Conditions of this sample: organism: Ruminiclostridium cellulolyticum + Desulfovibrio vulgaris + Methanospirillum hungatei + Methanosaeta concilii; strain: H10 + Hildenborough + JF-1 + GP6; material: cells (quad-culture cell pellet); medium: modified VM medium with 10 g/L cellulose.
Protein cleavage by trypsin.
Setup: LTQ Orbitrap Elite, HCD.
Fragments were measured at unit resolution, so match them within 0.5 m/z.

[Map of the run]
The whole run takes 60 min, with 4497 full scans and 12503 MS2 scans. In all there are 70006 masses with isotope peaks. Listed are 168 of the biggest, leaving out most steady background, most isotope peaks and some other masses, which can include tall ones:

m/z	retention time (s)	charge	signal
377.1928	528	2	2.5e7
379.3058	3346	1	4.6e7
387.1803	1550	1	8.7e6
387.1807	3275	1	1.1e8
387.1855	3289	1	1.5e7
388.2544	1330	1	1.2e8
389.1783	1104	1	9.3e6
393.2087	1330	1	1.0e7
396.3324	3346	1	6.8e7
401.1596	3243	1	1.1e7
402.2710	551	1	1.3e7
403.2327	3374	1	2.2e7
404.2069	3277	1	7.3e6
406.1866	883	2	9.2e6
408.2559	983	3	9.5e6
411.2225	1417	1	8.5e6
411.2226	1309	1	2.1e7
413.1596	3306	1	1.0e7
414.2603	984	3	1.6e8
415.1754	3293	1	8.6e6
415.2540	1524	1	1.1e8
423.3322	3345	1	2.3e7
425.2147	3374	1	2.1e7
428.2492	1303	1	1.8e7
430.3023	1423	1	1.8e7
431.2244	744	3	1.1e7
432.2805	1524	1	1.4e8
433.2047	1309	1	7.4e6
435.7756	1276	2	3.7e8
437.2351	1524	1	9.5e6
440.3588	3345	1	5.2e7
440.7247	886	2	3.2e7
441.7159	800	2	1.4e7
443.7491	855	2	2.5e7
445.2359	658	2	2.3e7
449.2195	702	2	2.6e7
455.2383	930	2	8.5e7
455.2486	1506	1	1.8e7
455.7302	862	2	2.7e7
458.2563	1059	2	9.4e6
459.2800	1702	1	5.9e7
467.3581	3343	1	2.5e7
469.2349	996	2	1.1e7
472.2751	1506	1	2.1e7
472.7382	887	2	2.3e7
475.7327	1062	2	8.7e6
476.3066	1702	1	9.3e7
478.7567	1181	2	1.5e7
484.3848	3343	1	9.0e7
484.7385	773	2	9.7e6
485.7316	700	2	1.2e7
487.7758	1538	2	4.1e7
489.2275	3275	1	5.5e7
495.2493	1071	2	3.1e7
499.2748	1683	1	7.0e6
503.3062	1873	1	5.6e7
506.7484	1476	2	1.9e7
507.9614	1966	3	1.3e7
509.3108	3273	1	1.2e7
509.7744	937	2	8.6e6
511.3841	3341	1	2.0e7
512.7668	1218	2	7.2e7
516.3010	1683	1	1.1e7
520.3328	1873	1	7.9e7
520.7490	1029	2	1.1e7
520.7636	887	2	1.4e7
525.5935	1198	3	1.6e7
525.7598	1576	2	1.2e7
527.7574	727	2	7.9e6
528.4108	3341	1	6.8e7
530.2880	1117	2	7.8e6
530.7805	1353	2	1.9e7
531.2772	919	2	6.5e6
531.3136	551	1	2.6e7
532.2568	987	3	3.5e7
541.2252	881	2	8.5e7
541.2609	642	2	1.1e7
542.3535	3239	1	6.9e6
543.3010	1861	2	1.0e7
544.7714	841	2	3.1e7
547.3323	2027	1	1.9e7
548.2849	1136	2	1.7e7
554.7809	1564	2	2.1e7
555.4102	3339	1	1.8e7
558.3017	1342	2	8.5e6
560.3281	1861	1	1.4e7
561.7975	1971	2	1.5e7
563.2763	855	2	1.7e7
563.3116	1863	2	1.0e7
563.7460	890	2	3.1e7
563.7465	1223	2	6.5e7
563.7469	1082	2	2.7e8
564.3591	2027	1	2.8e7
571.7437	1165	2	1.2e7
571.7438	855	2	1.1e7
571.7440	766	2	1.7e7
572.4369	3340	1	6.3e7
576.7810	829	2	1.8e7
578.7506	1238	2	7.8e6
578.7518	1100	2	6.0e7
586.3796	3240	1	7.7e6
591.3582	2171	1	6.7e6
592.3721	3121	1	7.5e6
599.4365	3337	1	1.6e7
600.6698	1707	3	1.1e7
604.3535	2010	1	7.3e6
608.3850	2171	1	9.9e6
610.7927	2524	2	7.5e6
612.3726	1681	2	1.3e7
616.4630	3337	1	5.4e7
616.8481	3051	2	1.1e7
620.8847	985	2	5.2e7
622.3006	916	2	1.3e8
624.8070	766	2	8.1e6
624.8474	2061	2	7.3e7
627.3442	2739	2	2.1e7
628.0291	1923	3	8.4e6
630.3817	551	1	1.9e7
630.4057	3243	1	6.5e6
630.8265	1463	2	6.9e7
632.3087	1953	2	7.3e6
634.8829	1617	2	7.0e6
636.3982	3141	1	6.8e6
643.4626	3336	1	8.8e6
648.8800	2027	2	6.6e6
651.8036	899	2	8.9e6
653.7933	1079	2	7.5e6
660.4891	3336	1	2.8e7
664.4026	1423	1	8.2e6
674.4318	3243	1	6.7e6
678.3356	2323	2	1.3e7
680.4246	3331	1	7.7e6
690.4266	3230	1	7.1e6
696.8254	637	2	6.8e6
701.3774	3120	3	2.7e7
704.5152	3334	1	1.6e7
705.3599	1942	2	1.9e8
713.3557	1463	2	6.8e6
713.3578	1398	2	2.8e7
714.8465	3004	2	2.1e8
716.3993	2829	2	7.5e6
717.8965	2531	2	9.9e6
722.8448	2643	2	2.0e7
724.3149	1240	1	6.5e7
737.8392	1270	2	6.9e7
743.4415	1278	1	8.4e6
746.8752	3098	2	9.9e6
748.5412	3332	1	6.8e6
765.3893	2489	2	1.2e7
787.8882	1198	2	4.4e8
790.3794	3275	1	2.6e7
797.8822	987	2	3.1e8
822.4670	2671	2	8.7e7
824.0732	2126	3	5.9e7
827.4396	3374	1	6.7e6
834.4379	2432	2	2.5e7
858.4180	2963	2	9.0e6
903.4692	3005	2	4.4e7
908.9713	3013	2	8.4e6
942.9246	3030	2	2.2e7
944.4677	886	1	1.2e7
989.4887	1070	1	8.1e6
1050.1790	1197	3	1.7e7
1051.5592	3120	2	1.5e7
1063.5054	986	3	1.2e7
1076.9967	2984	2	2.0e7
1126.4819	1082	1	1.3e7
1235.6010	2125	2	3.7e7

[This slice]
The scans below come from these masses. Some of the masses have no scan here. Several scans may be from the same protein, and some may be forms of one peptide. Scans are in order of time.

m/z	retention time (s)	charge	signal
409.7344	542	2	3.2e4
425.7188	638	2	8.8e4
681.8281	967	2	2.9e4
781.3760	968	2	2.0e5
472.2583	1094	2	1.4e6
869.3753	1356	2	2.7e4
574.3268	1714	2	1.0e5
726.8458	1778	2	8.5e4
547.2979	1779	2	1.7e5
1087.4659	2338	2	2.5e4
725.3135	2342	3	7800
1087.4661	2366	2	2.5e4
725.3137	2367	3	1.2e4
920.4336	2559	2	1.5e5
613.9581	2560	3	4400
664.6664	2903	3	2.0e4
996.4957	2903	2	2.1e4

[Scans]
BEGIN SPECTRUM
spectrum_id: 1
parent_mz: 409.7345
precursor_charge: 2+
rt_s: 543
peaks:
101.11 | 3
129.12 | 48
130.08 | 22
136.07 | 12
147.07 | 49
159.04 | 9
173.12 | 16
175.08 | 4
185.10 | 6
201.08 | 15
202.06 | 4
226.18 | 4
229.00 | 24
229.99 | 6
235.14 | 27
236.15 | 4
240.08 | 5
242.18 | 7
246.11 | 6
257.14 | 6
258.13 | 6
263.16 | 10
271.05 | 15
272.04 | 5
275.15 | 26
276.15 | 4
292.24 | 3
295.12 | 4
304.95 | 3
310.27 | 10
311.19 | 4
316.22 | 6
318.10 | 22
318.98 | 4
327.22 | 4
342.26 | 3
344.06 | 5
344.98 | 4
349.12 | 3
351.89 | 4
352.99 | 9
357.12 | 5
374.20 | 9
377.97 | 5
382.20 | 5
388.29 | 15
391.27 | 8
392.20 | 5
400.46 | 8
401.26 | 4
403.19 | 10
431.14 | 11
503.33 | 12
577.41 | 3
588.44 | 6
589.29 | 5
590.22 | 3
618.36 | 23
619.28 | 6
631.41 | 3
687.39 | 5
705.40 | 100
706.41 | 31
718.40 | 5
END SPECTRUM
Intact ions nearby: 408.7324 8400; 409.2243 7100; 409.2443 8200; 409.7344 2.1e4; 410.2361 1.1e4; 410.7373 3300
Ions assigned: 147.07 (y1 +K); 275.15 (y2 +K); 388.29 (y3 +I); 503.33 (y4 +D); 618.36 (y5 +D); 705.40 (y6 +S); 201.08 (b2 +IS); 316.22 (b3 +D); 431.14 (b4 +D); 129.12 (y1-18); 257.14 (y2-18); 258.13 (y2-17); 687.39 (y6-18); 173.12 (a2); 403.19 (a4); 619.28 (y5 iso1); 706.41 (y6 iso1)
Best candidate: ISDDIKK
Probability: 99%
Other possibilities: none

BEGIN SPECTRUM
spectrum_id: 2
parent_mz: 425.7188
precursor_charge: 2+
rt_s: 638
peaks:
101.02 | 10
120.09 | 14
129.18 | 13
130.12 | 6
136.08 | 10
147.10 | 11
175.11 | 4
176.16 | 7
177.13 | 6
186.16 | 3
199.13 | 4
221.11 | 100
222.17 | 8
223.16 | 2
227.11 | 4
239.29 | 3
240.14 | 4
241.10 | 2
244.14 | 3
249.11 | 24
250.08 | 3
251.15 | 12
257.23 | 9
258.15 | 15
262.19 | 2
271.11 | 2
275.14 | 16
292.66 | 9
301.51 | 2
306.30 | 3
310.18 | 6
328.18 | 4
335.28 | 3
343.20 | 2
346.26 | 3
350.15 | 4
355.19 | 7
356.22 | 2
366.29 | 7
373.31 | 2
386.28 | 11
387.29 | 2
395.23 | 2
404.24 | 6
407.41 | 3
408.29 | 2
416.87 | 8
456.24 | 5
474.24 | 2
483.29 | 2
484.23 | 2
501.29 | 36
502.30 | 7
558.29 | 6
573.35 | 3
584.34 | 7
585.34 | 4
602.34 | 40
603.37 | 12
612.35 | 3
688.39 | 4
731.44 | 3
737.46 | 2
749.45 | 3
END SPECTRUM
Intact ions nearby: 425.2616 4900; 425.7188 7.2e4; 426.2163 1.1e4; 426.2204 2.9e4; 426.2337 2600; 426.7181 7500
Ions assigned: 147.10 (y1 +K); 275.14 (y2 +Q); 404.24 (y3 +E); 501.29 (y4 +P); 251.15 (y4^2); 602.34 (y5 +T); 749.45 (y6 +F); 249.11 (b2 +TF); 350.15 (b3 +T); 129.18 (y1-18); 257.23 (y2-18); 258.15 (y2-17); 386.28 (y3-18); 483.29 (y4-18); 584.34 (y5-18); 292.66 (y5-18^2); 731.44 (y6-18); 558.29 (b5-18); 221.11 (a2); 120.09 (F immonium); 502.30 (y4 iso1); 603.37 (y5 iso1)
Best candidate: TFTPEQK
Probability: 99%
Other possibilities: none

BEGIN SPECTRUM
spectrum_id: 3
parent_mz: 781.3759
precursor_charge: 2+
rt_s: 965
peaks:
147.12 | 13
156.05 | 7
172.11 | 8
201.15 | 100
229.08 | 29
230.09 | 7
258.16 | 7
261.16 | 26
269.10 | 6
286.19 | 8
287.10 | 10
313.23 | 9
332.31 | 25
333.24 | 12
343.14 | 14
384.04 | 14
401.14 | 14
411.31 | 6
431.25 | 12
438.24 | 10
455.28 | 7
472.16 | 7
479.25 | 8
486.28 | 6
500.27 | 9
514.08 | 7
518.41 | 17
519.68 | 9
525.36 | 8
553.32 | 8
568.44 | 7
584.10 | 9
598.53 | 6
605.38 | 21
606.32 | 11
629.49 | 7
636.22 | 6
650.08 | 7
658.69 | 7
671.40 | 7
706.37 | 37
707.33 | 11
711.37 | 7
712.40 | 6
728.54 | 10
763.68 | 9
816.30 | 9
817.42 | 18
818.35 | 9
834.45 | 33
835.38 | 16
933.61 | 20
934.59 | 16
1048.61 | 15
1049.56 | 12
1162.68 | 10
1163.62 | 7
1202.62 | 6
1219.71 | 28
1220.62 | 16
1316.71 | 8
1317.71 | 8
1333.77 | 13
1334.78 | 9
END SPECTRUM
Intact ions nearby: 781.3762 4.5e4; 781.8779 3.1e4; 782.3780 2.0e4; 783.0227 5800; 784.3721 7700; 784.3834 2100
Ions assigned: 147.12 (y1 +K); 261.16 (y2 +N); 332.31 (y3 +A); 431.25 (y4 +V); 518.41 (y5 +S); 605.38 (y6 +S); 706.37 (y7 +T); 834.45 (y8 +Q); 933.61 (y9 +V); 1048.61 (y10 +D); 1162.68 (y11 +N); 1219.71 (y12 +G); 1333.77 (y13 +N); 229.08 (b2 +DI); 343.14 (b3 +N); 500.27 (y5-18); 817.42 (y8-17); 1316.71 (y13-17); 711.37 (b7-17); 201.15 (a2); 486.28 (a5); 606.32 (y6 iso1); 707.33 (y7 iso1); 818.35 (y8-17 iso1); 835.38 (y8 iso1); 1049.56 (y10 iso1); 1163.62 (y11 iso1); 1220.62 (y12 iso1); 1334.78 (y13 iso1)
Best candidate: DINGNDVQTSSVANK
Probability: 99%
Other possibilities: none

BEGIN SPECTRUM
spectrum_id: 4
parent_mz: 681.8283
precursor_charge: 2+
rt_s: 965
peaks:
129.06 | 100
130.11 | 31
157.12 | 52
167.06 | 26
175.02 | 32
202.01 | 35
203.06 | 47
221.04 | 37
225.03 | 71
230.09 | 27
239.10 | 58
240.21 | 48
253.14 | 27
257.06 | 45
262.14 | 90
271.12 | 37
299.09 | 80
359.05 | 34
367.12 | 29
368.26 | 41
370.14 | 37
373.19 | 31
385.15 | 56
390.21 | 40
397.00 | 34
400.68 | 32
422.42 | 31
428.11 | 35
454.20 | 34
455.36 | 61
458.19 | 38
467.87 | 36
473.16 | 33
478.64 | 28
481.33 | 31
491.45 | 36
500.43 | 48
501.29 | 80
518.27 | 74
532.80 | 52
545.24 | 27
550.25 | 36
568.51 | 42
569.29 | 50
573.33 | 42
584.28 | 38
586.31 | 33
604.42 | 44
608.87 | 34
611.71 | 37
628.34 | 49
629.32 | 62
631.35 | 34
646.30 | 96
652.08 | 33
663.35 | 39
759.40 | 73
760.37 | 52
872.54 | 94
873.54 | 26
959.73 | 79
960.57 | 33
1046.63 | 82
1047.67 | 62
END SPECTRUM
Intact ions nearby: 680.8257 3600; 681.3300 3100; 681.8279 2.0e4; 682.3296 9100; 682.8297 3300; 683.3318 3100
Ions assigned: 262.14 (y2 +KD); 390.21 (y3 +Q); 518.27 (y4 +Q); 646.30 (y5 +Q); 759.40 (y6 +L); 872.54 (y7 +L); 1046.63 (y9 +SS); 203.06 (b2 +DS); 299.09 (b3-18); 473.16 (b5-18); 175.02 (a2); 873.54 (y7 iso1); 1047.67 (y9 iso1)
Best candidate: DSNSSLLQQQKD
Probability: 99%
Other possibilities: none

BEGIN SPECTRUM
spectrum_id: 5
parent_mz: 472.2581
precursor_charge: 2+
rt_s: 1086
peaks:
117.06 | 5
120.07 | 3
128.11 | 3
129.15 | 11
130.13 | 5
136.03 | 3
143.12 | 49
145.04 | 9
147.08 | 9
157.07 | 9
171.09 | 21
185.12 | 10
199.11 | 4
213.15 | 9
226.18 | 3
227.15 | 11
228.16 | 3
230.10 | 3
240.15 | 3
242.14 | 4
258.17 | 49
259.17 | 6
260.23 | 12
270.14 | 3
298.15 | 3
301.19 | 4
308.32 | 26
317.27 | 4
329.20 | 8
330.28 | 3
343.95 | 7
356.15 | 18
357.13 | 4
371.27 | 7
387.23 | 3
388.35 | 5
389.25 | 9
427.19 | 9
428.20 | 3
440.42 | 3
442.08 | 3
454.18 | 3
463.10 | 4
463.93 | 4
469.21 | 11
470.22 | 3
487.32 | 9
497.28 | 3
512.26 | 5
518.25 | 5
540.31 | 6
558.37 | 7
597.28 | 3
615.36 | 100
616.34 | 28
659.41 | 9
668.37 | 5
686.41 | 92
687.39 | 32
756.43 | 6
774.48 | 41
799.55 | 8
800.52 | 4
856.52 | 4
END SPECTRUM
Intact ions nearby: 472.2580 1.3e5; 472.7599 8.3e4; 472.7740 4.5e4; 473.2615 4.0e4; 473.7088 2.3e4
Ions assigned: 147.08 (y1 +K); 260.23 (y2 +L); 389.25 (y3 +E); 518.25 (y4 +E); 615.36 (y5 +P); 308.32 (y5^2); 686.41 (y6 +A); 799.55 (y7 +I); 856.52 (y8 +G); 145.04 (b2 +SG); 258.17 (b3 +I); 329.20 (b4 +A); 129.15 (y1-18); 371.27 (y3-18); 597.28 (y5-18); 668.37 (y6-18); 240.15 (b3-18); 117.06 (a2); 230.10 (a3); 301.19 (a4); 616.34 (y5 iso1); 687.39 (y6 iso1); 800.52 (y7 iso1)
Best candidate: SGIAPEELK
Probability: 99%
Other possibilities: none

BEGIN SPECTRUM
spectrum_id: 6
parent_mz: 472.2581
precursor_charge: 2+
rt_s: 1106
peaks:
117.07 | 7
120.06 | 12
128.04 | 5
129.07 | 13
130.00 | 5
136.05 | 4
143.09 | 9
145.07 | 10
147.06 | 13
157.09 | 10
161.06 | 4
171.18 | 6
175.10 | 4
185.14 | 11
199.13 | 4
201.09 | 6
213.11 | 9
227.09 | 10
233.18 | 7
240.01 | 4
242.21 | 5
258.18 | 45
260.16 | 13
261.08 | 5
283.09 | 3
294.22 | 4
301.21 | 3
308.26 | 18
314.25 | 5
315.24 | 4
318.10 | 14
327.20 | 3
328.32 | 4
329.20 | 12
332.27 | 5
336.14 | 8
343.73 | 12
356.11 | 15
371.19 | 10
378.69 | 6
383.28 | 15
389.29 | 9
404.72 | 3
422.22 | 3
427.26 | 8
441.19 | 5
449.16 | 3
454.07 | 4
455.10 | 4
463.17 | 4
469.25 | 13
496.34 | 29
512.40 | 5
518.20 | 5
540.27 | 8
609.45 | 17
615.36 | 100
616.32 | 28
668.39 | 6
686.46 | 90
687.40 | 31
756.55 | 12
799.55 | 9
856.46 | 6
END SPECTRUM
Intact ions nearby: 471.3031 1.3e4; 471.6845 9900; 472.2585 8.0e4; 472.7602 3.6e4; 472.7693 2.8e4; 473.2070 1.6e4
The same precursor as scan 5 and at about the same time. Recurring here: that scan's y2, y3, y4, y5, y5^2, y6, y7 and y8.
Ions assigned: 147.06 (y1 +K); 260.16 (y2 +L); 389.29 (y3 +E); 518.20 (y4 +E); 615.36 (y5 +P); 308.26 (y5^2); 686.46 (y6 +A); 343.73 (y6^2); 799.55 (y7 +I); 856.46 (y8 +G); 145.07 (b2 +SG); 258.18 (b3 +I); 329.20 (b4 +A); 129.07 (y1-18); 242.21 (y2-18); 371.19 (y3-18); 668.39 (y6-18); 117.07 (a2); 301.21 (a4); 616.32 (y5 iso1); 687.40 (y6 iso1)
Best candidate: SGIAPEELK
Probability: 99%
Other possibilities: none

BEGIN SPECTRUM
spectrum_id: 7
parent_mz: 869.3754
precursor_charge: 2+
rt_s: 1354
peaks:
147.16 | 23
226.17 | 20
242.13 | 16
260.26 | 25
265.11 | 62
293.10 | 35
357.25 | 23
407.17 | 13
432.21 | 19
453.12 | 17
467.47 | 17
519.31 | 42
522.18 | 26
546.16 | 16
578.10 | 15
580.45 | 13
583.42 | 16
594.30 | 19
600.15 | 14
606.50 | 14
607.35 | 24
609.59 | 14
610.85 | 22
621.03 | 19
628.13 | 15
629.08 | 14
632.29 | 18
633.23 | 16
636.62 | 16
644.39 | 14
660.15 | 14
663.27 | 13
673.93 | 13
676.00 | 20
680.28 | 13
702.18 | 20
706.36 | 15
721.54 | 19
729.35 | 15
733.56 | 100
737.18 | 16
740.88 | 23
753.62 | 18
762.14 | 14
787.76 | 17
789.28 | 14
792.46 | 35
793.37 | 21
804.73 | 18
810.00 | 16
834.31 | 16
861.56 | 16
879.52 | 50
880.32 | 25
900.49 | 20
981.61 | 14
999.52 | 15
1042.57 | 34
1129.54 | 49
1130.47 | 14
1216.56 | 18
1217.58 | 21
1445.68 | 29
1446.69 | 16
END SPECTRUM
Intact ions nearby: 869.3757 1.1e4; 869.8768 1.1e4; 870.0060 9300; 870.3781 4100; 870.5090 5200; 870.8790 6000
Ions assigned: 147.16 (y1 +K); 260.26 (y2 +I); 432.21 (y4 +GD); 519.31 (y5 +S); 792.46 (y8 +SSV); 879.52 (y9 +S); 1042.57 (y10 +Y); 1129.54 (y11 +S); 1216.56 (y12 +S); 1445.68 (y14 +ND); 293.10 (b2 +YE); 407.17 (b3 +N); 522.18 (b4 +D); 242.13 (y2-18); 357.25 (y3-18); 265.11 (a2); 793.37 (y8 iso1); 880.32 (y9 iso1); 1130.47 (y11 iso1); 1446.69 (y14 iso1)
Best candidate: YENDSSYSSSVSGDIK
Probability: 99%
Other possibilities: none

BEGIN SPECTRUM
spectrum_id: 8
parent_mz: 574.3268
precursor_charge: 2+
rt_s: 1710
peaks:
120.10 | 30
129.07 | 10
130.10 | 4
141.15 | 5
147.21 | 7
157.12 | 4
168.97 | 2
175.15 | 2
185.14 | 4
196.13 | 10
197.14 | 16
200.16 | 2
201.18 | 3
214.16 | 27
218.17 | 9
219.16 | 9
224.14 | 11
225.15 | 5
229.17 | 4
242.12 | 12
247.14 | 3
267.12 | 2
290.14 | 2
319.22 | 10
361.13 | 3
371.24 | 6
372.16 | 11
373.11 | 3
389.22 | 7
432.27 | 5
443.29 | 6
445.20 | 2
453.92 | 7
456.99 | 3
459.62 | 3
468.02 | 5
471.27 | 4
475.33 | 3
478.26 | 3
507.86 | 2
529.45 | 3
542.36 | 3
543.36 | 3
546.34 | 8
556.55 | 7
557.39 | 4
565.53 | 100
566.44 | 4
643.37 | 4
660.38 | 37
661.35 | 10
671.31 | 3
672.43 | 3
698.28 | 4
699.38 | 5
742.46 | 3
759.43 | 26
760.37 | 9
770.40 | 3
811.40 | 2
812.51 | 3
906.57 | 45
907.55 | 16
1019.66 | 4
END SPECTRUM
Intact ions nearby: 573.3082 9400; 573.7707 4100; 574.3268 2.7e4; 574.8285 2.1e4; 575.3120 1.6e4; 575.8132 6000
Ions assigned: 147.21 (y1 +K); 218.17 (y2 +A); 319.22 (y3 +T); 432.27 (y4 +I); 546.34 (y5 +N); 660.38 (y6 +N); 759.43 (y7 +V); 906.57 (y8 +F); 453.92 (y8^2); 1019.66 (y9 +L); 242.12 (b2 +QL); 389.22 (b3 +F); 129.07 (y1-18); 200.16 (y2-18); 201.18 (y2-17); 643.37 (y6-17); 742.46 (y7-17); 224.14 (b2-18); 371.24 (b3-18); 372.16 (b3-17); 471.27 (b4-17); 698.28 (b6-18); 699.38 (b6-17); 811.40 (b7-18); 812.51 (b7-17); 214.16 (a2); 565.53 (prec-18^2); 120.10 (F immonium); 373.11 (b3-17 iso1); 661.35 (y6 iso1); 760.37 (y7 iso1); 907.55 (y8 iso1)
Best candidate: QLFVNNITAK
Probability: 99%
Other possibilities: none

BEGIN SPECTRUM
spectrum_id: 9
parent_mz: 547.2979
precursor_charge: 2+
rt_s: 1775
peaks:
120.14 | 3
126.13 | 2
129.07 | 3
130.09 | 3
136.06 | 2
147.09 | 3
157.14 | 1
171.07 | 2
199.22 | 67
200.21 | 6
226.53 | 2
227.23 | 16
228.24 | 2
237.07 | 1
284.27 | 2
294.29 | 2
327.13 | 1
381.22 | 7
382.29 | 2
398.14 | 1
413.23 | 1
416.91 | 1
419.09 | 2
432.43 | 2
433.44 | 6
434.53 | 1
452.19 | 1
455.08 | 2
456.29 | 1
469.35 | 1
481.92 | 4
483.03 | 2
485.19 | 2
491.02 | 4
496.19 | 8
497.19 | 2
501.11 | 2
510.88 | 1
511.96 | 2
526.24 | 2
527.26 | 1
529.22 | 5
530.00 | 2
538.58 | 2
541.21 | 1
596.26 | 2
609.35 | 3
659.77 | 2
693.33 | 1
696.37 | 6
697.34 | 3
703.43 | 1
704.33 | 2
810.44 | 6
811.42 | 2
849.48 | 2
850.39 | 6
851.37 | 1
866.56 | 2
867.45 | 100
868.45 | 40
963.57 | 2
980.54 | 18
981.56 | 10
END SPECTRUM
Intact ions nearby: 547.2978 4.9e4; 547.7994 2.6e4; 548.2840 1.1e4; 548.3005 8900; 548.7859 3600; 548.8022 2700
Ions assigned: 147.09 (y1 +K); 496.19 (y4 +DSF); 609.35 (y5 +L); 810.44 (y7 +NS); 867.45 (y8 +G); 980.54 (y9 +I); 491.02 (y9^2); 227.23 (b2 +II); 129.07 (y1-18); 130.09 (y1-17); 849.48 (y8-18); 850.39 (y8-17); 481.92 (y9-18^2); 199.22 (a2); 120.14 (F immonium); 497.19 (y4 iso1); 811.42 (y7 iso1); 851.37 (y8-17 iso1); 868.45 (y8 iso1); 981.56 (y9 iso1)
Best candidate: IIGNSLDSFK
Probability: 99%
Other possibilities: none

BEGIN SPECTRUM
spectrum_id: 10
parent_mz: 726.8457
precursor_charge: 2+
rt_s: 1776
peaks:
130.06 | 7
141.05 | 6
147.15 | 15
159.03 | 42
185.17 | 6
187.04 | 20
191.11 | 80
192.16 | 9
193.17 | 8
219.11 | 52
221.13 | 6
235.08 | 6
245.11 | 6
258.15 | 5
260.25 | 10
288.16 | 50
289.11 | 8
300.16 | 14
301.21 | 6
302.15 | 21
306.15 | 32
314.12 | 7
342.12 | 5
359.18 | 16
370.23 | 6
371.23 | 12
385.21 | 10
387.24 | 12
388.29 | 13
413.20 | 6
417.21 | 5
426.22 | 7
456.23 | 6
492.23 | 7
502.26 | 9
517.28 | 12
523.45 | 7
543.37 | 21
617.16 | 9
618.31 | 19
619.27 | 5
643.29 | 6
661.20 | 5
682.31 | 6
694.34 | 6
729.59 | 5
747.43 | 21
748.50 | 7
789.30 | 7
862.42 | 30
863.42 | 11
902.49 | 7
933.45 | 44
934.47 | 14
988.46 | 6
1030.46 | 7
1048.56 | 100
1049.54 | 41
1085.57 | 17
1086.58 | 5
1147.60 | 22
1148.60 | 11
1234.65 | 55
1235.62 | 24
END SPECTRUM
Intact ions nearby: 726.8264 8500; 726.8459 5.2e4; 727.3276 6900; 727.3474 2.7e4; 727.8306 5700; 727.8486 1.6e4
Ions assigned: 147.15 (y1 +K); 260.25 (y2 +L); 388.29 (y3 +Q); 517.28 (y4 +E); 618.31 (y5 +T); 747.43 (y6 +E); 862.42 (y7 +D); 933.45 (y8 +A); 1048.56 (y9 +D); 1147.60 (y10 +V); 1234.65 (y11 +S); 219.11 (b2 +AF); 306.15 (b3 +S); 130.06 (y1-17); 370.23 (y3-18); 371.23 (y3-17); 1030.46 (y9-18); 682.31 (y12-18^2); 288.16 (b3-18); 387.24 (b4-18); 502.26 (b5-18); 191.11 (a2); 492.23 (a5); 619.27 (y5 iso1); 748.50 (y6 iso1); 863.42 (y7 iso1); 934.47 (y8 iso1); 1049.54 (y9 iso1); 1148.60 (y10 iso1); 1235.62 (y11 iso1)
Best candidate: AFSVDADETEQLK
Probability: 99%
Other possibilities: none

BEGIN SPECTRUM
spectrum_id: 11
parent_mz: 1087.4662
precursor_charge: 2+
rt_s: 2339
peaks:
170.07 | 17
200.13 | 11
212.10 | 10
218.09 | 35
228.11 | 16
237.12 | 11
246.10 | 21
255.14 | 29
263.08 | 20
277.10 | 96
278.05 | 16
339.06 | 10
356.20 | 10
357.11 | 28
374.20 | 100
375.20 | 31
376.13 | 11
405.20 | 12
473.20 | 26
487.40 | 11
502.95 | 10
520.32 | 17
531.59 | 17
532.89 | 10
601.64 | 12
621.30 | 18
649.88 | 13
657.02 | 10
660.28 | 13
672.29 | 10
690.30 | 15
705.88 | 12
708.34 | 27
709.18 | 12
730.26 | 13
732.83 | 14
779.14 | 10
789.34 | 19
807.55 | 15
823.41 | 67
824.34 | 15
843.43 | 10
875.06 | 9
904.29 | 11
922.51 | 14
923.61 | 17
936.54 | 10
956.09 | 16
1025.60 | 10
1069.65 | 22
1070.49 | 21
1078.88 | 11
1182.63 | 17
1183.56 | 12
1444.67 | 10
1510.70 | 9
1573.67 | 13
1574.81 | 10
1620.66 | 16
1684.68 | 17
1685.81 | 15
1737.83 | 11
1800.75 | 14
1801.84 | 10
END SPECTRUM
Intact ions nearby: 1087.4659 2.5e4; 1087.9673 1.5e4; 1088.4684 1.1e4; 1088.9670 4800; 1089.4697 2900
Ions assigned: 263.08 (y2 +ED); 520.32 (y4 +KE); 621.30 (y5 +T); 708.34 (y6 +S); 823.41 (y7 +D); 922.51 (y8 +V); 1069.65 (y9 +F); 1182.63 (y10 +L); 1444.67 (y12 +M(ox)D); 1573.67 (y13 +E); 1800.75 (y15 +VQ); 246.10 (b2 +NM); 374.20 (b3 +Q); 473.20 (b4 +V); 730.26 (b6 +QE); 690.30 (y6-18); 1684.68 (y14-17); 228.11 (b2-18); 356.20 (b3-18); 357.11 (b3-17); 218.09 (a2); 375.20 (b3 iso1); 709.18 (y6 iso1); 824.34 (y7 iso1); 1183.56 (y10 iso1); 1574.81 (y13 iso1); 1685.81 (y14-17 iso1); 1801.84 (y15 iso1)
Best candidate: NMQVQEM(ox)DLFVDSTKEED
Probability: 99%
Other possibilities: none

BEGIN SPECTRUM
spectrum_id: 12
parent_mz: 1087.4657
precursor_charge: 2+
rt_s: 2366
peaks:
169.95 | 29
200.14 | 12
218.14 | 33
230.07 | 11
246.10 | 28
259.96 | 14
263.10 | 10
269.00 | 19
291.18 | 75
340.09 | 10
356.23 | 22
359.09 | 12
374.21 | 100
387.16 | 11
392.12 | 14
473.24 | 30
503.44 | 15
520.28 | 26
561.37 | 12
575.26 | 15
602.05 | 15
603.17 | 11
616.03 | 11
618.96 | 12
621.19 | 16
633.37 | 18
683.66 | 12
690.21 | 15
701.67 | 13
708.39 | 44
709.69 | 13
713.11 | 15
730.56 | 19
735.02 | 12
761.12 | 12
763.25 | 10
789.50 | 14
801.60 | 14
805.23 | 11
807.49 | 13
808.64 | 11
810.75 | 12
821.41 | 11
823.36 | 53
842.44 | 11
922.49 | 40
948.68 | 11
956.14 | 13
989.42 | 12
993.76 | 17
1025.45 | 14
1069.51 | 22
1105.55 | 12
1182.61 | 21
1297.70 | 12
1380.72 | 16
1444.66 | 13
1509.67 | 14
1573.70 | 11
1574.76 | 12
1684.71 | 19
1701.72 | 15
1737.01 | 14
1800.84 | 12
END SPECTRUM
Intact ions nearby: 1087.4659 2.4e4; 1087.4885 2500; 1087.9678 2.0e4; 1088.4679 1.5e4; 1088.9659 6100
The same precursor as scan 11 and at about the same time. Recurring here: scan 11's y6, y7, y8, y9, y10, y12, y13 and y15.
Ions assigned: 263.10 (y2 +ED); 392.12 (y3 +E); 520.28 (y4 +K); 621.19 (y5 +T); 708.39 (y6 +S); 823.36 (y7 +D); 922.49 (y8 +V); 1069.51 (y9 +F); 1182.61 (y10 +L); 1297.70 (y11 +D); 1444.66 (y12 +M(ox)); 1573.70 (y13 +E); 1701.72 (y14 +Q); 1800.84 (y15 +V); 246.10 (b2 +NM); 374.21 (b3 +Q); 473.24 (b4 +V); 1105.55 (b9); 1684.71 (y14-17); 842.44 (y14-18^2); 356.23 (b3-18); 218.14 (a2); 1574.76 (y13 iso1)
Best candidate: NMQVQEM(ox)DLFVDSTKEED
Probability: 99%
Other possibilities: none

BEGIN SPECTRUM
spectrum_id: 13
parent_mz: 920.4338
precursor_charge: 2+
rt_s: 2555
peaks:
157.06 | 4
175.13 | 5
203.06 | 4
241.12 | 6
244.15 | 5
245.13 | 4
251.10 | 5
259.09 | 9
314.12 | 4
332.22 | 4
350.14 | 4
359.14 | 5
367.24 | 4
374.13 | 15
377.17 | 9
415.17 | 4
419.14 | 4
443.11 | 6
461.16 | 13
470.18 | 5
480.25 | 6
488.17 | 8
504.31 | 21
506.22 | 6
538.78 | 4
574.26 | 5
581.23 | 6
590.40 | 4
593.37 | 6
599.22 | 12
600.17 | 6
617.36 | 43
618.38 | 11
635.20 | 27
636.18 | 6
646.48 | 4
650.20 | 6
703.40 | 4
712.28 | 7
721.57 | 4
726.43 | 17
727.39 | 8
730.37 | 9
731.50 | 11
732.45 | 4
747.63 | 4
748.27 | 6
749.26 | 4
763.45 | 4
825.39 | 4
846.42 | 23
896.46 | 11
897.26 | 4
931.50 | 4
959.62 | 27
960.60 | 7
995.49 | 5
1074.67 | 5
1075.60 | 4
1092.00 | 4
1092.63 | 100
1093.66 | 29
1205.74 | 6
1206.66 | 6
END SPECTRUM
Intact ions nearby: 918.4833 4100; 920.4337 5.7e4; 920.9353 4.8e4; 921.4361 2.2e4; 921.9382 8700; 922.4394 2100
Ions assigned: 726.43 (y6); 825.39 (y7 +V); 896.46 (y8 +A); 995.49 (y9 +V); 1092.63 (y10 +P); 1205.74 (y11 +I); 175.13 (b2 +SS); 377.17 (b4 +SD); 506.22 (b5 +E); 635.20 (b6 +E); 748.27 (b7 +I); 1074.67 (y10-18); 157.06 (b2-18); 244.15 (b3-18); 359.14 (b4-18); 488.17 (b5-18); 730.37 (b7-18); 617.36 (b6-18 or b12-18^2); 636.18 (b6 iso1); 727.39 (y6 iso1); 1093.66 (y10 iso1); 1206.66 (y11 iso1)
Best candidate: SSSDEEIPVAVHINDID
Probability: 99%
Other possibilities: none

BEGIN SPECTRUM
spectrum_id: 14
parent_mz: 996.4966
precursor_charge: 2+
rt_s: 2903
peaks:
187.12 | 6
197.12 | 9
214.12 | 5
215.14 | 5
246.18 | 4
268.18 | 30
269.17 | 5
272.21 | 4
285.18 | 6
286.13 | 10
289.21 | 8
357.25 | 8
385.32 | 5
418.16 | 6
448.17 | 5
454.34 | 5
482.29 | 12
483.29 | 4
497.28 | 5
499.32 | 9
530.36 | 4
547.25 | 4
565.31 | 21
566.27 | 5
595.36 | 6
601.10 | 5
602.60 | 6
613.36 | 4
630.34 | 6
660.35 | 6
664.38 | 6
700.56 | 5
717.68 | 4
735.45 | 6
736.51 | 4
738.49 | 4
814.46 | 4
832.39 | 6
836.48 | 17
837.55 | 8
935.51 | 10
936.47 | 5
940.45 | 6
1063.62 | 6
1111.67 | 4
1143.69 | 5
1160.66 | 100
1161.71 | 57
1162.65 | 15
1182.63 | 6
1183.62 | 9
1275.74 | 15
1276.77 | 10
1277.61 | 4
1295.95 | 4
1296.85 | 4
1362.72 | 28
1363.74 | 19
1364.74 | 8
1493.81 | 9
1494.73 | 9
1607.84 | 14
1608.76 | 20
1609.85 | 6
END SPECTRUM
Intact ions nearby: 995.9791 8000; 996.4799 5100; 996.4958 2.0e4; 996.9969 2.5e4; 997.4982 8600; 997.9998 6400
Ions assigned: 289.21 (y2 +NR); 418.16 (y3 +E); 565.31 (y4 +F); 664.38 (y5 +V); 735.45 (y6 +A); 836.48 (y7 +T); 935.51 (y8 +V); 1063.62 (y10 +GA); 1160.66 (y11 +P); 1275.74 (y12 +D); 1362.72 (y13 +S); 1493.81 (y14 +M); 1607.84 (y15 +N); 215.14 (b2 +LT); 286.13 (b3 +A); 385.32 (b4 +V); 499.32 (b5 +N); 630.34 (b6 +M); 832.39 (b8 +SD); 272.21 (y2-17); 547.25 (y4-18); 1143.69 (y11-17); 197.12 (b2-18); 268.18 (b3-18); 482.29 (b5-17); 613.36 (b6-17); 814.46 (b8-18); 187.12 (a2); 357.25 (a4); 483.29 (b5-17 iso1); 566.27 (y4 iso1); 837.55 (y7 iso1); 936.47 (y8 iso1); 1161.71 (y11 iso1); 1276.77 (y12 iso1); 1363.74 (y13 iso1); 1494.73 (y14 iso1)
Best candidate: LTAVNMSDPGAVTAVFENR
Probability: 99%
Other possibilities: none

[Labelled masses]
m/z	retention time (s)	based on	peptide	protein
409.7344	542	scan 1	ISDDIKK	Magnesium transporter MgtE intracellular domain-containing protein (B8I3P9)
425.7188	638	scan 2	TFTPEQK	Transposase IS3/IS911 family protein (B8I7E1)
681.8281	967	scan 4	DSNSSLLQQQKD	Magnesium transporter MgtE intracellular domain-containing protein (B8I3P9)
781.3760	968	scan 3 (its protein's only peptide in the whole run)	DINGNDVQTSSVANK	Peptidase M23 (B8I6B1) (rests on one peptide)
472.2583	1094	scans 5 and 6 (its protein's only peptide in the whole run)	SGIAPEELK	Pyridoxal phosphate homeostasis protein (B8I5Y2) (rests on one peptide)
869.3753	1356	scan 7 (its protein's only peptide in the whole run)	YENDSSYSSSVSGDIK	gatA (rests on one peptide)
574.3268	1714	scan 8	QLFVNNITAK	Polypeptide-transport-associated domain protein FtsQ-type (B8I3Y0)
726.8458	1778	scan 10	AFSVDADETEQLK	Transposase IS3/IS911 family protein (B8I7E1)
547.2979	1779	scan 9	IIGNSLDSFK	Polypeptide-transport-associated domain protein FtsQ-type (B8I3Y0)
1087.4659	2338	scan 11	NMQVQEM(ox)DLFVDSTKEED	Peptidase S8 and S53 subtilisin kexin sedolisin (B8I0G0)
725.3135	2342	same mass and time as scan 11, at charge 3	NMQVQEM(ox)DLFVDSTKEED	Peptidase S8 and S53 subtilisin kexin sedolisin (B8I0G0)
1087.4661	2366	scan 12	NMQVQEM(ox)DLFVDSTKEED	Peptidase S8 and S53 subtilisin kexin sedolisin (B8I0G0)
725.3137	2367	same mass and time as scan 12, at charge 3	NMQVQEM(ox)DLFVDSTKEED	Peptidase S8 and S53 subtilisin kexin sedolisin (B8I0G0)
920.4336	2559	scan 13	SSSDEEIPVAVHINDID	Peptidase S8 and S53 subtilisin kexin sedolisin (B8I0G0)
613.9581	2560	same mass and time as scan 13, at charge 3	SSSDEEIPVAVHINDID	Peptidase S8 and S53 subtilisin kexin sedolisin (B8I0G0)
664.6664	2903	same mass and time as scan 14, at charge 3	LTAVNMSDPGAVTAVFENR	Polypeptide-transport-associated domain protein FtsQ-type (B8I3Y0)
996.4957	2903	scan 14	LTAVNMSDPGAVTAVFENR	Polypeptide-transport-associated domain protein FtsQ-type (B8I3Y0)

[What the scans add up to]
- Scans 1 and 4: 2 peptides of Magnesium transporter MgtE intracellular domain-containing protein (Ccel_2046, B8I3P9). These scans cover residues 138-149 and 209-215 of its 289 residues.
- Scans 2 and 10: 2 peptides of Transposase IS3/IS911 family protein (Ccel_2699, B8I7E1). These scans cover residues 6-12 and 177-189 of its 390 residues.
- Scans 8, 9 and 14: 3 peptides of Polypeptide-transport-associated domain protein FtsQ-type (Ccel_2067, B8I3Y0). These scans cover residues 165-174, 212-230 and 250-259 of its 279 residues.
- Scans 11, 12 and 13: 2 peptides of Peptidase S8 and S53 subtilisin kexin sedolisin (Ccel_3196, B8I0G0). These scans cover residues 104-120 and 202-219 of its 632 residues.